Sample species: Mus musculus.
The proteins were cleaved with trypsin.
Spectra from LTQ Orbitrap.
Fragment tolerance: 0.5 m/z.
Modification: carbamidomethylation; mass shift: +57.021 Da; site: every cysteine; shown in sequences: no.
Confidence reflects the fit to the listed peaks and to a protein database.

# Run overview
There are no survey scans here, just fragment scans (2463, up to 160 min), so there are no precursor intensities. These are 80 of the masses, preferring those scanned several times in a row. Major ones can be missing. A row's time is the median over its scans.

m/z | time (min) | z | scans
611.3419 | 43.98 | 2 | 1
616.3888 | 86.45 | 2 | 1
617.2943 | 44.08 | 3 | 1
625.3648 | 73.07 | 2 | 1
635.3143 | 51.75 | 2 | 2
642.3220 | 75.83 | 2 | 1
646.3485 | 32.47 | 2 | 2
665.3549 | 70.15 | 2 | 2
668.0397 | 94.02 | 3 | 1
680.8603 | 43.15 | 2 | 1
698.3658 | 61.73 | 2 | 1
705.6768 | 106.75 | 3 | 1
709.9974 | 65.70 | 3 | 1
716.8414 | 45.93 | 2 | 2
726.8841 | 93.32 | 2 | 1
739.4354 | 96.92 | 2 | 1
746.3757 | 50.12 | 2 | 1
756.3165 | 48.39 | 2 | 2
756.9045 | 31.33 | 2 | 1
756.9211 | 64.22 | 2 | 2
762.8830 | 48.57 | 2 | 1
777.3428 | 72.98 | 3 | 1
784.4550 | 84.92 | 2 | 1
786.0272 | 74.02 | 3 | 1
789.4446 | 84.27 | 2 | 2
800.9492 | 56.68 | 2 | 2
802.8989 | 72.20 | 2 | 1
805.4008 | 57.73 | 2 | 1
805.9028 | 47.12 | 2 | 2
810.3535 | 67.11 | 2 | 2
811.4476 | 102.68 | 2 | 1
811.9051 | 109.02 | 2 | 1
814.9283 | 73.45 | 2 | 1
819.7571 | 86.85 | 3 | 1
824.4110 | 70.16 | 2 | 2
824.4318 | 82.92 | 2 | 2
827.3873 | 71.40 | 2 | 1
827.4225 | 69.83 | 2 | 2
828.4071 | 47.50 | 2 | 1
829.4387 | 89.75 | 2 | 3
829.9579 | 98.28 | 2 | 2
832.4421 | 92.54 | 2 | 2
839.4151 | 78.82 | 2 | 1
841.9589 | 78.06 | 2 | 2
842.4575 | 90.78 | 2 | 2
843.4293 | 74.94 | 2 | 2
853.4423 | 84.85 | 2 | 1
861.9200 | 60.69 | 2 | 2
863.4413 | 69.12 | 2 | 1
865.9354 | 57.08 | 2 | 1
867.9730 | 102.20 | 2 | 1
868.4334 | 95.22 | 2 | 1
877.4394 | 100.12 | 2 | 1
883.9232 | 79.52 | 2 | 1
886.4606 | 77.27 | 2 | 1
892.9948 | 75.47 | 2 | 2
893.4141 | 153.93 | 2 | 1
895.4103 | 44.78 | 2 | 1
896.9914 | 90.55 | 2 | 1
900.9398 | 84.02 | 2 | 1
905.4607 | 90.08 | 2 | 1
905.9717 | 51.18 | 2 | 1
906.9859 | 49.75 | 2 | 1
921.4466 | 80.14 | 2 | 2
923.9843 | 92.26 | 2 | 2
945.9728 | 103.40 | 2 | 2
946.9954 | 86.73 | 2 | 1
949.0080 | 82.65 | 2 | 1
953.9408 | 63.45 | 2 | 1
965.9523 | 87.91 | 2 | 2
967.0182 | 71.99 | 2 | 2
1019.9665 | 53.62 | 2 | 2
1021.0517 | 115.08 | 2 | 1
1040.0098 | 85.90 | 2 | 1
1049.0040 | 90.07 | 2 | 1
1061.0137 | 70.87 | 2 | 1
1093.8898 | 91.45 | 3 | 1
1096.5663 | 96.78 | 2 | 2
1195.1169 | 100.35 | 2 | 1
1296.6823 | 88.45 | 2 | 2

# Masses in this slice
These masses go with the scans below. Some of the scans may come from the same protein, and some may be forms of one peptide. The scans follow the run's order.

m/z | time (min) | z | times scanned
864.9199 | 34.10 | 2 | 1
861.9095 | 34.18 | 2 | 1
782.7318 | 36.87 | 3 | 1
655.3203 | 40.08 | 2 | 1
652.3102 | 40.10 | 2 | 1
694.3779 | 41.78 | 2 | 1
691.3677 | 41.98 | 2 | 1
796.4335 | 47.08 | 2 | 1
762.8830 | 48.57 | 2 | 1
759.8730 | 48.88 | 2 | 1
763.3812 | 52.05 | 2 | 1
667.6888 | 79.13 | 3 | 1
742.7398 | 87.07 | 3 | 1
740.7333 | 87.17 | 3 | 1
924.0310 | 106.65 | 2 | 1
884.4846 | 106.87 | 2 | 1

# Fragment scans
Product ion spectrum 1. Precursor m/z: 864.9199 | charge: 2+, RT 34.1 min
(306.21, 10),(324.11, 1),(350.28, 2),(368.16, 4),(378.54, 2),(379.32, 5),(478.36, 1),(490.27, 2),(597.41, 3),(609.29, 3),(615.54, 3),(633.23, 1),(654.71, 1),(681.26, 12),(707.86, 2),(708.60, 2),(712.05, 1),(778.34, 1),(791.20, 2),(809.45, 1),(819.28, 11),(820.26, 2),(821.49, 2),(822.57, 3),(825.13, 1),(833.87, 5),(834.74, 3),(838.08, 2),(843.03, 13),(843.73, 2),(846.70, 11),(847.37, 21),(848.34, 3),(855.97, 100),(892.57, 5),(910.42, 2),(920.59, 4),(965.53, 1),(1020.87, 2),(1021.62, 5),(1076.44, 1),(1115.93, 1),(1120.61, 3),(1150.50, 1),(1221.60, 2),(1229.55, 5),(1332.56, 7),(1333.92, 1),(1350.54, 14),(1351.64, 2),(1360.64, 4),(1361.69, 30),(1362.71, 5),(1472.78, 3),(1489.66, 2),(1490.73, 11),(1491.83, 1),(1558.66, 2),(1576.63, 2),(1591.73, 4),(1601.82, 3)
Call: HTEPNETTPLTEPEK[Label:13C(6)]
Confidence: almost certain, 99%
Source protein: Isoform 2 of Neural cell adhesion molecule 1 (Ncam1, P13595-2)
Interpreted peaks: [(855.97, "precursor-H2O^2"), (1361.69, "y12"), (1350.54, "b12"), (681.26, "y12^2"), (819.28, "y7"), (1490.73, "y13"), (1332.56, "b12-H2O"), (1021.62, "y9"), (1362.71, "y12 13C"), (892.57, "b8-H2O"), (379.32, "y3"), (1591.73, "y14"), (368.16, "b3"), (920.59, "y8"), (1472.78, "y13-H2O"), (1120.61, "b10"), (609.29, "y5"), (910.42, "b8"), (1221.60, "b11"), (1576.63, "b14"), (820.26, "y7 13C"), (1351.64, "b12 13C"), (1491.83, "y13 13C")]

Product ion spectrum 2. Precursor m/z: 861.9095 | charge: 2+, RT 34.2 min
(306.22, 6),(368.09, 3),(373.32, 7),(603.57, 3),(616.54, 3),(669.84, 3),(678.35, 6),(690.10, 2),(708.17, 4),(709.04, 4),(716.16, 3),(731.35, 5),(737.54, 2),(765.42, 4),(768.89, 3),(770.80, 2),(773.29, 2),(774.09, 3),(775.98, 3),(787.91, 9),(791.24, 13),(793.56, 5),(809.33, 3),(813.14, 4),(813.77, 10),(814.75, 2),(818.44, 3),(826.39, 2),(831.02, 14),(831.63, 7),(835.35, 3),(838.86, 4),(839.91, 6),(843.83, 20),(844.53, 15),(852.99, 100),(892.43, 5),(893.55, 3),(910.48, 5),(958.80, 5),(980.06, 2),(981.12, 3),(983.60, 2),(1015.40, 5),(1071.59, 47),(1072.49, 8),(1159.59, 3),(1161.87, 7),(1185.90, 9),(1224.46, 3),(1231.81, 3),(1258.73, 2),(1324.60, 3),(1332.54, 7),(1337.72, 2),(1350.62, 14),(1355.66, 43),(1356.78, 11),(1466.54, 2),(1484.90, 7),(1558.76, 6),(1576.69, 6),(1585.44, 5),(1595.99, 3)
Compared with scan 1, the neutral mass is about 6.02 Da lighter. Shared peaks include scan 1's b3, b8, b12 and b14. Moved by the same mass: scan 1's y3 to 373.32, y5 to 603.57, y12 to 1355.66, y13 to 1484.90.
Call: HTEPNETTPLTEPEK
Confidence: almost certain, 99%
Source protein: Isoform 2 of Neural cell adhesion molecule 1 (Ncam1, P13595-2)
Interpreted peaks: [(852.99, "precursor-H2O^2"), (1355.66, "y12"), (1350.62, "b12"), (791.24, "b7-H2O"), (1356.78, "y12 13C"), (813.77, "y7"), (1484.90, "y13"), (373.32, "y3"), (1558.76, "b14-H2O"), (1576.69, "b14"), (910.48, "b8"), (793.56, "y14^2"), (892.43, "b8-H2O"), (603.57, "y5"), (809.33, "b7"), (368.09, "b3"), (814.75, "y7 13C"), (1258.73, "y11"), (1337.72, "y12-H2O")]

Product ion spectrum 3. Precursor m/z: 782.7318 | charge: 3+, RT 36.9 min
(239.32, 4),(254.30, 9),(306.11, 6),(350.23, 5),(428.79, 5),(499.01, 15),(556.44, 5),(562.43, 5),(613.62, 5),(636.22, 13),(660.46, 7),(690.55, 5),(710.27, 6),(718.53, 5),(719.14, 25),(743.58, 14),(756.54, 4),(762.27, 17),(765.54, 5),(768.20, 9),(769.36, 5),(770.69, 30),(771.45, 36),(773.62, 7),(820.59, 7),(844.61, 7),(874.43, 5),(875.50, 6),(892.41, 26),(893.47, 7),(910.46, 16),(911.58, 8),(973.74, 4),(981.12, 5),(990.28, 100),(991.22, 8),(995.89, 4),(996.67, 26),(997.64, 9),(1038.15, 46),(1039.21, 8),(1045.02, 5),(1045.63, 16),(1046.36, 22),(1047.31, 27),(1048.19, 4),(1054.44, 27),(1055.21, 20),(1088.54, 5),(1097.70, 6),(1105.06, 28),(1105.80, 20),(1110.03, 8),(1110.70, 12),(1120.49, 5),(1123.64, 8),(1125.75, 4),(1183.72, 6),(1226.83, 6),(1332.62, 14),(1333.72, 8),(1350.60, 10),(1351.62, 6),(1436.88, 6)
Relative to scan 1, the neutral mass is about 617.35 Da heavier. Shared peaks include that scan's b8, b10 and b12. Shifted by that mass, divided by the ion's charge: that scan's y3 to 996.67 (y9 here), y5 to 1226.83 (y11 here), y7 to 1436.88 (y13 here), y12^2 to 990.28 (y18^2 here).
Call: HTEPNETTPLTEPEK[Label:13C(6)]GPVETK[Label:13C(6)]
Confidence: almost certain, 99%
Source protein: Isoform 2 of Neural cell adhesion molecule 1 (Ncam1, P13595-2)
Interpreted peaks: [(990.28, "y18^2"), (1038.15, "b19-H2O^2"), (770.69, "y7"), (1105.06, "y20^2"), (1054.44, "y19^2"), (1047.31, "b19^2"), (996.67, "y9"), (892.41, "b8-H2O"), (719.14, "y13^2"), (1045.63, "y19-H2O^2"), (910.46, "b8"), (499.01, "y9^2"), (1332.62, "b12-H2O"), (636.22, "y6"), (1350.60, "b12"), (997.64, "y9 13C"), (254.30, "y2"), (1333.72, "b12-H2O 13C"), (911.58, "b8 13C"), (1436.88, "y13"), (1097.70, "b20^2"), (1226.83, "y11"), (1351.62, "b12 13C"), (981.12, "y18-H2O^2"), (1120.49, "b10"), (350.23, "b3-H2O"), (1125.75, "y10"), (239.32, "b2"), (973.74, "b18-H2O^2")]

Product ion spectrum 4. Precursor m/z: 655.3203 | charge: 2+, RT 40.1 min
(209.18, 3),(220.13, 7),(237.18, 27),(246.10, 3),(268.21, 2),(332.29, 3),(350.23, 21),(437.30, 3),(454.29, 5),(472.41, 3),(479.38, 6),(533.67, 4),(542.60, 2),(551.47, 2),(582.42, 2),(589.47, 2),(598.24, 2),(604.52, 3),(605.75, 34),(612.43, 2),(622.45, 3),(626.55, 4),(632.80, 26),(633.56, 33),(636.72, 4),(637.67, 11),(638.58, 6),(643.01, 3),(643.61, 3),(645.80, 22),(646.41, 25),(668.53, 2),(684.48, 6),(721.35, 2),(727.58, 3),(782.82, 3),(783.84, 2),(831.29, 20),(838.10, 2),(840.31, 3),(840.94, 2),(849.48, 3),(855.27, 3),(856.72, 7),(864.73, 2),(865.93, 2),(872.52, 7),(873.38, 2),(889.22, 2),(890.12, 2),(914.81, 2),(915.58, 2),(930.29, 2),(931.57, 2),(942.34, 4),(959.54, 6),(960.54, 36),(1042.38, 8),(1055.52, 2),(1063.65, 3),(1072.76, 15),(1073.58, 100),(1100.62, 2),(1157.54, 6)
Call: VHIEFTEGEDK[Label:13C(6)]
Confidence: almost certain, 99%
Source protein: Vigilin (Hdlbp, Q8VDJ3)
Interpreted peaks: [(1073.58, "y9"), (960.54, "y8"), (605.75, "y10^2"), (237.18, "b2"), (646.41, "precursor-H2O^2"), (350.23, "b3"), (831.29, "y7"), (684.48, "y6"), (1157.54, "b10"), (479.38, "b4"), (454.29, "y4"), (626.55, "b5"), (437.30, "y4-NH3"), (727.58, "b6"), (332.29, "b3-H2O"), (209.18, "a2"), (268.21, "y2"), (1055.52, "y9-H2O")]

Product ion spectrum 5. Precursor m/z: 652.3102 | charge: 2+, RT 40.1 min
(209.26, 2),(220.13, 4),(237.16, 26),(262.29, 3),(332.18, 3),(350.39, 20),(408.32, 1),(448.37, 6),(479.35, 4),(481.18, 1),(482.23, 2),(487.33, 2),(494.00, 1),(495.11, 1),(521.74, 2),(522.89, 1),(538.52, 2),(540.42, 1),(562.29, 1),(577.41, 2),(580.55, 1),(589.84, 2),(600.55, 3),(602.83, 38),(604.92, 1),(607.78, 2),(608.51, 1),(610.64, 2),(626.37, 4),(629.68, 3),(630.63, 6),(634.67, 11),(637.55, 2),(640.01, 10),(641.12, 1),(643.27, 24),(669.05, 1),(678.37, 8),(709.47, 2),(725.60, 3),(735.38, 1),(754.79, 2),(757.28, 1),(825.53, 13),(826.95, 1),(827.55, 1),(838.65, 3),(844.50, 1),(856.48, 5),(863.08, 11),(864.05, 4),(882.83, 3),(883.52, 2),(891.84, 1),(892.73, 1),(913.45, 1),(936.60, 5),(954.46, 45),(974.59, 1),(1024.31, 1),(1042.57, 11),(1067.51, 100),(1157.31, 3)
Relative to scan 4, this peptide measures about 6.02 Da lighter. Recurring here: that scan's b2, b3, b4 and b5. Shifted by that mass: that scan's y2 to 262.29, y4 to 448.37, y6 to 678.37, y7 to 825.53, y8 to 954.46.
Call: VHIEFTEGEDK
Confidence: almost certain, 99%
Source protein: Vigilin (Hdlbp, Q8VDJ3)
Interpreted peaks: [(1067.51, "y9"), (954.46, "y8"), (602.83, "y10^2"), (237.16, "b2"), (643.27, "precursor-H2O^2"), (350.39, "b3"), (825.53, "y7"), (1042.57, "b9"), (678.37, "y6"), (448.37, "y4"), (856.48, "b7"), (936.60, "y8-H2O"), (220.13, "b2-NH3"), (479.35, "b4"), (626.37, "b5"), (262.29, "y2"), (332.18, "b3-H2O"), (709.47, "b6-H2O"), (577.41, "y5"), (209.26, "a2")]

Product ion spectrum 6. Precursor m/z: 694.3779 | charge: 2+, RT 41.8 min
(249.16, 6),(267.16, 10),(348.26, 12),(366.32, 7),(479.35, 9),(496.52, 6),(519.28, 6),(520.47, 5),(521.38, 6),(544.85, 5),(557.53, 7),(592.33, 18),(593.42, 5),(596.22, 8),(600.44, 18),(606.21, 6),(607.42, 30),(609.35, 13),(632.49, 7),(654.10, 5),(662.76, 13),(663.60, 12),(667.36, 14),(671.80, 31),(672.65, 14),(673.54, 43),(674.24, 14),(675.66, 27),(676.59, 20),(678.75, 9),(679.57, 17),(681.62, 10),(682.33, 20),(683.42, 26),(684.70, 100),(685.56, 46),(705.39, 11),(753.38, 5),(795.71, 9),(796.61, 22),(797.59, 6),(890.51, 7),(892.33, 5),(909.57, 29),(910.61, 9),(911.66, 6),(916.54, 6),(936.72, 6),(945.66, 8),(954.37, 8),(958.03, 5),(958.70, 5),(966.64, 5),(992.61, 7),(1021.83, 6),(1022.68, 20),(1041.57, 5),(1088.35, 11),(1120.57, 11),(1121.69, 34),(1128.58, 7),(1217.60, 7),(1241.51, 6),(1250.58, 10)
Call: HEVLLISAEQDK[Label:13C(6)]
Confidence: almost certain, 99%
Source protein: Vigilin (Hdlbp, Q8VDJ3)
Interpreted peaks: [(1121.69, "y10"), (909.57, "y8"), (683.42, "y6"), (796.61, "y7"), (1022.68, "y9"), (592.33, "b5"), (348.26, "b3-H2O"), (705.39, "b6"), (1120.57, "b10"), (267.16, "b2"), (479.35, "b4"), (910.61, "y8 13C"), (596.22, "y5"), (366.32, "b3"), (992.61, "b9"), (1217.60, "b11-H2O"), (797.59, "y7 13C"), (249.16, "b2-H2O"), (593.42, "b5 13C")]

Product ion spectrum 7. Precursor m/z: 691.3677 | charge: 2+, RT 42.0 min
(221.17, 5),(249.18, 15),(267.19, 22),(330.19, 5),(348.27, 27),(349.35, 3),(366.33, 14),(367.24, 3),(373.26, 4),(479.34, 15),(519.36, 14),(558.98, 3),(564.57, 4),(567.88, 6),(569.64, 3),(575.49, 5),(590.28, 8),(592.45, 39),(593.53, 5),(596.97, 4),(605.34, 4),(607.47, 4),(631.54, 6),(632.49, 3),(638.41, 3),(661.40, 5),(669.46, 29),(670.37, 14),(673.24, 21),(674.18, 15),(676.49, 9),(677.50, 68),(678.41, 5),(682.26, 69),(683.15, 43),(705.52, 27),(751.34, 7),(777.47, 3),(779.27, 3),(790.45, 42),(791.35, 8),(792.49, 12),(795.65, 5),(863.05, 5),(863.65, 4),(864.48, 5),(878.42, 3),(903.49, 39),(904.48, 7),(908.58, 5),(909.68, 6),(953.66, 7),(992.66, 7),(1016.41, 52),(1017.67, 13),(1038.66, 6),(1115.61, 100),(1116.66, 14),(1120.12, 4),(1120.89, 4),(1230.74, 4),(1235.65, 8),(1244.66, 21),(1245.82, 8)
Relative to scan 6, this peptide measures about 6.02 Da lighter. Recurring here: scan 6's b2, b3, b4, b5, b6 and b9. Shifted by that mass: scan 6's y5 to 590.28, y6 to 677.50, y7 to 790.45, y8 to 903.49, y10 to 1115.61.
Call: HEVLLISAEQDK
Confidence: almost certain, 99%
Source protein: Vigilin (Hdlbp, Q8VDJ3)
Interpreted peaks: [(1115.61, "y10"), (682.26, "precursor-H2O^2"), (677.50, "y6"), (790.45, "y7"), (592.45, "b5"), (903.49, "y8"), (705.52, "b6"), (348.27, "b3-H2O"), (267.19, "b2"), (1244.66, "y11"), (249.18, "b2-H2O"), (479.34, "b4"), (1116.66, "y10 13C"), (519.36, "y4"), (366.33, "b3"), (792.49, "b7"), (1245.82, "y11 13C"), (590.28, "y5"), (1235.65, "b11"), (791.35, "y7 13C"), (904.48, "y8 13C"), (992.66, "b9"), (678.41, "y6 13C"), (593.53, "b5 13C"), (373.26, "y3-NH3"), (564.57, "a5"), (863.65, "b8"), (367.24, "b3 13C")]

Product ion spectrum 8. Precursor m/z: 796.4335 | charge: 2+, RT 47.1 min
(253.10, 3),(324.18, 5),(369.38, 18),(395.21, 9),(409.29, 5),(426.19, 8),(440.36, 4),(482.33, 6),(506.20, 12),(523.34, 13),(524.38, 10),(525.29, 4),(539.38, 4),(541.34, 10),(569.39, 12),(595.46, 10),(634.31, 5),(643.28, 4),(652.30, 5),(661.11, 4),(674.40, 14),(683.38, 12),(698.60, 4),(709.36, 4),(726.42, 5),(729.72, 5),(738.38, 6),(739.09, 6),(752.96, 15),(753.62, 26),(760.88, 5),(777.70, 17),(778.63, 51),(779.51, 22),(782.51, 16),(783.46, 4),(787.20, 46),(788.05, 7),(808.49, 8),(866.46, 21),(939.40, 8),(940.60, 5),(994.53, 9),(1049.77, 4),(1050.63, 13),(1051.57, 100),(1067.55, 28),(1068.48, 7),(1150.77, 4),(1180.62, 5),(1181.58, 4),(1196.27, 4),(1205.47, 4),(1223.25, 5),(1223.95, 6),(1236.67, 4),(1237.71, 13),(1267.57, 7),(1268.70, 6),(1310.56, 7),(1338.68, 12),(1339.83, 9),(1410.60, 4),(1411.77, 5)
Call: LLQSVGQAPESISEK[Label:13C(6)]
Confidence: almost certain, 99%
Source protein: NEDD8-activating enzyme E1 regulatory subunit (Nae1, Q8VBW6)
Interpreted peaks: [(1051.57, "y10"), (787.20, "precursor-H2O^2"), (866.46, "y8"), (369.38, "y3"), (674.40, "y13-H2O^2"), (1237.71, "y12"), (523.34, "b5-H2O"), (683.38, "y13^2"), (569.39, "y5"), (541.34, "b5"), (994.53, "y9"), (482.33, "y4"), (726.42, "b7"), (1411.77, "a14"), (1150.77, "y11"), (709.36, "b7-NH3")]

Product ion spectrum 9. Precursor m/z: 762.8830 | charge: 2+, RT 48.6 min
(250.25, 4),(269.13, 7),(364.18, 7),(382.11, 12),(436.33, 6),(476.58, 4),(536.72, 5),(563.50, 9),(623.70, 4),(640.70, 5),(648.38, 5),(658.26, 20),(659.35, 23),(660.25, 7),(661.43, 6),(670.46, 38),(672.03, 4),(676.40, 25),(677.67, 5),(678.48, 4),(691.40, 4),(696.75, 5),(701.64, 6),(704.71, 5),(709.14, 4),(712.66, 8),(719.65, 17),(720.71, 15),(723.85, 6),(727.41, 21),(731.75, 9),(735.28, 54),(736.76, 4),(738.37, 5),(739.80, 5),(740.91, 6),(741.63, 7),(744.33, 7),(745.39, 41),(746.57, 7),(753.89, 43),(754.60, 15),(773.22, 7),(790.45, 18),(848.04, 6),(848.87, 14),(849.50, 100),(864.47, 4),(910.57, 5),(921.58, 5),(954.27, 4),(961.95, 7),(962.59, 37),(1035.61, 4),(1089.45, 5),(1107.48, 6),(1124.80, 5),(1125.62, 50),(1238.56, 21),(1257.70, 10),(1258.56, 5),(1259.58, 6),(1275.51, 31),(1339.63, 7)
Call: NATLYLNPSDGEPK[Label:13C(6)]
Confidence: almost certain, 99%
Source protein: Advillin (Avil, O88398)
Interpreted peaks: [(849.50, "y8"), (735.28, "y7"), (1125.62, "y10"), (753.89, "precursor-H2O^2"), (670.46, "y12^2"), (962.59, "y9"), (1275.51, "b12"), (676.40, "b6"), (659.35, "b6-NH3"), (1238.56, "y11"), (658.26, "b6-H2O"), (790.45, "b7"), (382.11, "b4-H2O"), (1257.70, "b12-H2O"), (563.50, "b5 or y10^2"), (1339.63, "y12"), (269.13, "b3-H2O"), (660.25, "b6-NH3 13C"), (1107.48, "y10-H2O"), (436.33, "y4"), (1089.45, "b10"), (648.38, "a6"), (250.25, "y2")]

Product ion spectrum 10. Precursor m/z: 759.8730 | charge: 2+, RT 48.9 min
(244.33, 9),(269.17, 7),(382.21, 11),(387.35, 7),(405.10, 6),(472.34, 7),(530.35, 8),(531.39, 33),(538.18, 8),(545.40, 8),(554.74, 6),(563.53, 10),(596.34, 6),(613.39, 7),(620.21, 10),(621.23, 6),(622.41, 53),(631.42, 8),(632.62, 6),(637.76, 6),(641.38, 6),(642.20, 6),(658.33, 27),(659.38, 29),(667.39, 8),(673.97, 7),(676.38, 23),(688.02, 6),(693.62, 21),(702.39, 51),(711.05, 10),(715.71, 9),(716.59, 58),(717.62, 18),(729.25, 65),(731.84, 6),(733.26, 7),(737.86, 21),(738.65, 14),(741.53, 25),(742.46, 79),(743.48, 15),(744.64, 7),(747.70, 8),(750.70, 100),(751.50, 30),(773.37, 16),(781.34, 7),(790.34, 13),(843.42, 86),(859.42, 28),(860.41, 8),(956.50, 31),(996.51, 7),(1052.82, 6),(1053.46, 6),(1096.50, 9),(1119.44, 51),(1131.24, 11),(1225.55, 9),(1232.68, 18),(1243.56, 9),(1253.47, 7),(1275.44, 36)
Against scan 9, this peptide measures about 6.02 Da lighter. The peaks in common include scan 9's b6, b7 and b12. Shifted by that mass: that scan's y2 to 244.33, y7 to 729.25, y8 to 843.42, y9 to 956.50, y10 to 1119.44.
Call: NATLYLNPSDGEPK
Confidence: almost certain, 99%
Source protein: Advillin (Avil, O88398)
Interpreted peaks: [(750.70, "precursor-H2O^2"), (843.42, "y8"), (729.25, "y7"), (1119.44, "y10"), (1275.44, "b12"), (956.50, "y9"), (659.38, "b6-NH3"), (859.42, "a8"), (658.33, "b6-H2O"), (676.38, "b6"), (1232.68, "y11"), (773.37, "b7-NH3"), (790.34, "b7"), (382.21, "b4-H2O"), (244.33, "y2"), (667.39, "y12^2"), (545.40, "y5 or b5-H2O"), (269.17, "b3-H2O")]

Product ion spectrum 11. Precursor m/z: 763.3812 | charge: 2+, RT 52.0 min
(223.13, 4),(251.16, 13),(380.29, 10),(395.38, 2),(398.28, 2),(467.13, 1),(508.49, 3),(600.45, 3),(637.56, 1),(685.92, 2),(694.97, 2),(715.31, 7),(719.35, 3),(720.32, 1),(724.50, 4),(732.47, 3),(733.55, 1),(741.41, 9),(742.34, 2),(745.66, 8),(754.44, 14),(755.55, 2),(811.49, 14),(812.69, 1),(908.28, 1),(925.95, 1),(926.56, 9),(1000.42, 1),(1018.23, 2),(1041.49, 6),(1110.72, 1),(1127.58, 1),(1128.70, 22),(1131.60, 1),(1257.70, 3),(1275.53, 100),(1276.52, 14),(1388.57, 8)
Call: HIFSDDSSELTIR[Label:13C(6)]
Confidence: almost certain, 99%
Source protein: Isoform 2 of Neural cell adhesion molecule 1 (Ncam1, P13595-2) (or a close relative)
Interpreted peaks: [(1275.53, "y11"), (1128.70, "y10"), (754.44, "precursor-H2O^2"), (1276.52, "y11 13C"), (811.49, "y7"), (251.16, "b2"), (380.29, "b3-H2O"), (926.56, "y8"), (715.31, "b6"), (1041.49, "y9"), (724.50, "y6"), (223.13, "a2"), (508.49, "y4"), (600.45, "b5"), (1257.70, "y11-H2O"), (398.28, "b3"), (395.38, "y3"), (1131.60, "b10"), (812.69, "y7 13C"), (1000.42, "b9-H2O")]

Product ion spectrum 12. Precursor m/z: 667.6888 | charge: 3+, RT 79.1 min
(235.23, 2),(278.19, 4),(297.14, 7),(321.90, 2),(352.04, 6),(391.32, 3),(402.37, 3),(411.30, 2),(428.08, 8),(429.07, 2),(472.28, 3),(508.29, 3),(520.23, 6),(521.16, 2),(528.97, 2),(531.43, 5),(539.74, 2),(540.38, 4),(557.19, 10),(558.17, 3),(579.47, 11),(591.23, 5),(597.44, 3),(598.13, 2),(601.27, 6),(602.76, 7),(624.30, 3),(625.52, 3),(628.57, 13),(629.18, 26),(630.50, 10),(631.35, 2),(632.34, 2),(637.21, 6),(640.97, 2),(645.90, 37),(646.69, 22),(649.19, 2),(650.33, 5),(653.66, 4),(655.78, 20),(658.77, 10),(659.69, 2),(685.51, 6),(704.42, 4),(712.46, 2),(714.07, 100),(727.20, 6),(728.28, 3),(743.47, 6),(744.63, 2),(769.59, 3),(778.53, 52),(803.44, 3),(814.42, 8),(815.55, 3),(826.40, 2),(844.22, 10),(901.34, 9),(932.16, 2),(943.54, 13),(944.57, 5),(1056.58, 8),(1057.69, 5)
Call: EANMEGIVTIMGLK[Label:13C(6)]PETR[Label:13C(6)]
Confidence: almost certain, 99%
Source protein: Isoform 2 of Neural cell adhesion molecule 1 (Ncam1, P13595-2) (or a close relative)
Interpreted peaks: [(714.07, "y13^2"), (778.53, "y14^2"), (629.18, "y11^2"), (943.54, "y8"), (579.47, "y10^2"), (844.22, "y15^2 or b8"), (557.19, "b5-H2O or y15-H2O^3"), (901.34, "y16^2"), (1056.58, "y9"), (428.08, "b4-H2O"), (297.14, "b3-H2O"), (685.51, "y12^2"), (944.57, "y8 13C"), (1057.69, "y9 13C"), (508.29, "y4"), (528.97, "y9^2")]

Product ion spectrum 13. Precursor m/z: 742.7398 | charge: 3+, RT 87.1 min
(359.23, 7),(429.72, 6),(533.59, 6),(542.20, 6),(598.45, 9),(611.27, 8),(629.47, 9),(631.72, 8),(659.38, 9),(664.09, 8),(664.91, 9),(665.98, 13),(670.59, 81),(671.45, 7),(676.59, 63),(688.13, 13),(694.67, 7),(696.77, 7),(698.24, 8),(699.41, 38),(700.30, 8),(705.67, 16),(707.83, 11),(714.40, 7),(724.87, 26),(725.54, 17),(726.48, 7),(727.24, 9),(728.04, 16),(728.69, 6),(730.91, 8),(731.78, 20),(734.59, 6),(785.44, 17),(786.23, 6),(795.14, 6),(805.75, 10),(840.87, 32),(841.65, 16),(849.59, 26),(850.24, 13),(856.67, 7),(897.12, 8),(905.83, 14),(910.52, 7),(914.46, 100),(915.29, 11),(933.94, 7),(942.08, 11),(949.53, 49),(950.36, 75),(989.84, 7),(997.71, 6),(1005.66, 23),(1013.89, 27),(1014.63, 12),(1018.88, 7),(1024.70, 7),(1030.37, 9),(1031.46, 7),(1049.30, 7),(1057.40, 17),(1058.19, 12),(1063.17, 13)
Call: ISQAEEDDQQLLGHLLLVAK[Label:13C(6)]
Confidence: more likely than not, 75%
Source protein: Adenosine 5'-monophosphoramidase HINT2 (Hint2, Q9D0S9), if the peptide is right
Interpreted peaks: [(914.46, "y16^2"), (949.53, "y17^2"), (1013.89, "y18^2"), (849.59, "y15^2"), (1057.40, "y19^2"), (785.44, "y14^2"), (629.47, "b11^2"), (856.67, "y8"), (714.40, "b13^2")]

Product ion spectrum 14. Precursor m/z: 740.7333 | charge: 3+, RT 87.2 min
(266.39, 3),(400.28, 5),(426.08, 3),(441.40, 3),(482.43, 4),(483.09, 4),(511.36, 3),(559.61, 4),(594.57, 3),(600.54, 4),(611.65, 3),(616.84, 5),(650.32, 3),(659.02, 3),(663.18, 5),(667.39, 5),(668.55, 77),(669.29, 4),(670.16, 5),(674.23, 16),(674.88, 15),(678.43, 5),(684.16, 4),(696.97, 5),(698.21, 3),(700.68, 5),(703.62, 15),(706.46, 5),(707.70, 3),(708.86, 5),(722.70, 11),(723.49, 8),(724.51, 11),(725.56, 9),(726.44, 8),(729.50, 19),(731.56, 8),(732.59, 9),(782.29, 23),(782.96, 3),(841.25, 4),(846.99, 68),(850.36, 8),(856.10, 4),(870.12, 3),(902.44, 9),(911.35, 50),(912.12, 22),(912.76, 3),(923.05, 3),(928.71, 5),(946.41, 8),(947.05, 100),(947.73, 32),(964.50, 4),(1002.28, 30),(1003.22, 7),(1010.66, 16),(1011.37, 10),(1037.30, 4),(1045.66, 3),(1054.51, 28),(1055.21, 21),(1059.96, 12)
Call: ISQAEEDDQQLLGHLLLVAK
Confidence: almost certain, 99%
Source protein: Adenosine 5'-monophosphoramidase HINT2 (Hint2, Q9D0S9)
Interpreted peaks: [(911.35, "y16^2"), (1002.28, "b18^2"), (1054.51, "y19^2"), (782.29, "y14^2"), (674.23, "y18^3"), (1010.66, "y18^2"), (724.51, "y13^2"), (902.44, "y16-NH3^2 or y16-H2O^2"), (946.41, "y17^2"), (850.36, "y8"), (400.28, "b4"), (782.96, "b14^2")]

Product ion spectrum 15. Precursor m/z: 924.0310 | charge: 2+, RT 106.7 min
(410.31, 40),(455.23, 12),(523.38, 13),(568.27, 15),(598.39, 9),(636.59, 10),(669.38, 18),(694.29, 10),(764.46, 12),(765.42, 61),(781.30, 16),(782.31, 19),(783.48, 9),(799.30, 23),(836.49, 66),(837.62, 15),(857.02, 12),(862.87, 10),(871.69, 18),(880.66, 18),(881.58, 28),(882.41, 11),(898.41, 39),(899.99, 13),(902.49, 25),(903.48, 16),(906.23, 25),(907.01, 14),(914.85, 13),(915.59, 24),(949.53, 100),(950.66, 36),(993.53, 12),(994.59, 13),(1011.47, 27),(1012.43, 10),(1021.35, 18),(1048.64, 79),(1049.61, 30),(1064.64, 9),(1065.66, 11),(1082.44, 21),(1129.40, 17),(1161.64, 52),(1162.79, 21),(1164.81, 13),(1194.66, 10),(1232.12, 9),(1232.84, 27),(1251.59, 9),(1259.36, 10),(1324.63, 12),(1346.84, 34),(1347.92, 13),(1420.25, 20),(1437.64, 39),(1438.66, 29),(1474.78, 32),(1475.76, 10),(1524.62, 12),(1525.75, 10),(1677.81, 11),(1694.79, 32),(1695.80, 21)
Call: GESVQNALVLAELLSAVK[Label:13C(6)]
Confidence: almost certain, 99%
Source protein: Transmembrane protein 87A (Tmem87a, Q8BXN9)
Interpreted peaks: [(949.53, "y9"), (1048.64, "y10"), (836.49, "y8"), (765.42, "y7"), (1161.64, "y11"), (410.31, "y4"), (1437.64, "b14"), (898.41, "b9"), (950.66, "y9 13C"), (1346.84, "y13"), (1474.78, "y14"), (1694.79, "b17"), (1049.61, "y10 13C"), (1438.66, "b14 13C"), (1011.47, "b10"), (1232.84, "y12"), (799.30, "b8"), (1695.80, "b17 13C"), (1082.44, "b11"), (1162.79, "y11 13C"), (782.31, "b8-NH3"), (781.30, "b8-H2O"), (837.62, "y8 13C"), (1347.92, "y13 13C"), (914.85, "precursor-H2O^2"), (523.38, "y5"), (1324.63, "b13"), (1524.62, "b15"), (993.53, "b10-H2O"), (1677.81, "b17-NH3"), (1475.76, "y14 13C"), (1012.43, "b10 13C"), (1525.75, "b15 13C"), (783.48, "b8-NH3 13C")]

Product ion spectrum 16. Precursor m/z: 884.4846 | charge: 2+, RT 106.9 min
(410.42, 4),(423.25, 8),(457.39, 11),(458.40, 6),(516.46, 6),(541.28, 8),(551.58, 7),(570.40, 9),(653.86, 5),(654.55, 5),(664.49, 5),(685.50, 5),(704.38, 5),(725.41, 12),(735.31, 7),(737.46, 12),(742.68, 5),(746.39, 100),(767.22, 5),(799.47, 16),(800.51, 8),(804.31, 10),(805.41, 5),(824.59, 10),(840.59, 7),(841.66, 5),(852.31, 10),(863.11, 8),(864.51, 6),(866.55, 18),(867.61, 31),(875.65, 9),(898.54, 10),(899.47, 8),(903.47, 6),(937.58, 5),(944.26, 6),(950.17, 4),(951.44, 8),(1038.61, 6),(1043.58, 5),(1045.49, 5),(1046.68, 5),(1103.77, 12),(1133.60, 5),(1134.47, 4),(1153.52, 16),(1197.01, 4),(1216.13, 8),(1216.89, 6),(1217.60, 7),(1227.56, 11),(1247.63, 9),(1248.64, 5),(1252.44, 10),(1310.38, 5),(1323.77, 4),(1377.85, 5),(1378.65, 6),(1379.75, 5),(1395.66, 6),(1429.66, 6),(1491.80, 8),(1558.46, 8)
Call: LYPAAVDTIVAIMAEGK[Label:13C(6)]
Confidence: almost certain, 99%
Source protein: Malignant T-cell-amplified sequence 1 (Mcts1, Q9DB27)
Interpreted peaks: [(746.39, "y15^2"), (1153.52, "y11"), (725.41, "y7"), (737.46, "y15-H2O^2"), (1227.56, "b12"), (824.59, "y8"), (1252.44, "y12"), (875.65, "precursor-H2O^2"), (541.28, "y5"), (1491.80, "y15"), (516.46, "b5"), (1429.66, "b14"), (1038.61, "y10"), (937.58, "y9"), (1377.85, "y14-NH3"), (1043.58, "b10"), (1323.77, "y13")]

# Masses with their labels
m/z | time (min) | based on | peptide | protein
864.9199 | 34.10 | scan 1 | HTEPNETTPLTEPEK[Label:13C(6)] | Ncam1
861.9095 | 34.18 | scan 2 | HTEPNETTPLTEPEK | Ncam1
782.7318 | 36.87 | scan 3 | HTEPNETTPLTEPEK[Label:13C(6)]GPVETK[Label:13C(6)] | Ncam1
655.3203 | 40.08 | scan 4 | VHIEFTEGEDK[Label:13C(6)] | Hdlbp
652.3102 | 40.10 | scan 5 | VHIEFTEGEDK | Hdlbp
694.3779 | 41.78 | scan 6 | HEVLLISAEQDK[Label:13C(6)] | Hdlbp
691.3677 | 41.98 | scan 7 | HEVLLISAEQDK | Hdlbp
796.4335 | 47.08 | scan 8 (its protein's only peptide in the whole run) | LLQSVGQAPESISEK[Label:13C(6)] | Nae1 (rests on one peptide)
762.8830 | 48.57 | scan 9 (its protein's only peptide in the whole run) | NATLYLNPSDGEPK[Label:13C(6)] | Avil (rests on one peptide)
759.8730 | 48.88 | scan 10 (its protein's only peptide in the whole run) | NATLYLNPSDGEPK | Avil (rests on one peptide)
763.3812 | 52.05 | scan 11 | HIFSDDSSELTIR[Label:13C(6)] | Ncam1 (or a close relative)
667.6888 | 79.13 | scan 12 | EANMEGIVTIMGLK[Label:13C(6)]PETR[Label:13C(6)] | Ncam1 (or a close relative)
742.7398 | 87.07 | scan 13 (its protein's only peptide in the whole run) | ISQAEEDDQQLLGHLLLVAK[Label:13C(6)] (uncertain) | Hint2, if the peptide is right (rests on one peptide)
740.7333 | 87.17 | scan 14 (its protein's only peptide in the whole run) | ISQAEEDDQQLLGHLLLVAK | Hint2 (rests on one peptide)
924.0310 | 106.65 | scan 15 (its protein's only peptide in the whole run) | GESVQNALVLAELLSAVK[Label:13C(6)] | Tmem87a (rests on one peptide)
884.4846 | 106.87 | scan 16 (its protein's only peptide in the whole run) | LYPAAVDTIVAIMAEGK[Label:13C(6)] | Mcts1 (rests on one peptide)

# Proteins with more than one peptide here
- Scans 1, 2, 3, 11 and 12: 4 peptides of Isoform 2 of Neural cell adhesion molecule 1 (Ncam1, P13595-2). These scans cover residues 264-276, 555-572 and 796-816 of its 848 residues. 2 of the peptides could also come from a close relative.
- Scans 4, 5, 6 and 7: 2 peptides of Vigilin (Hdlbp, Q8VDJ3). These scans cover residues 210-221 and 397-407 of its 1268 residues.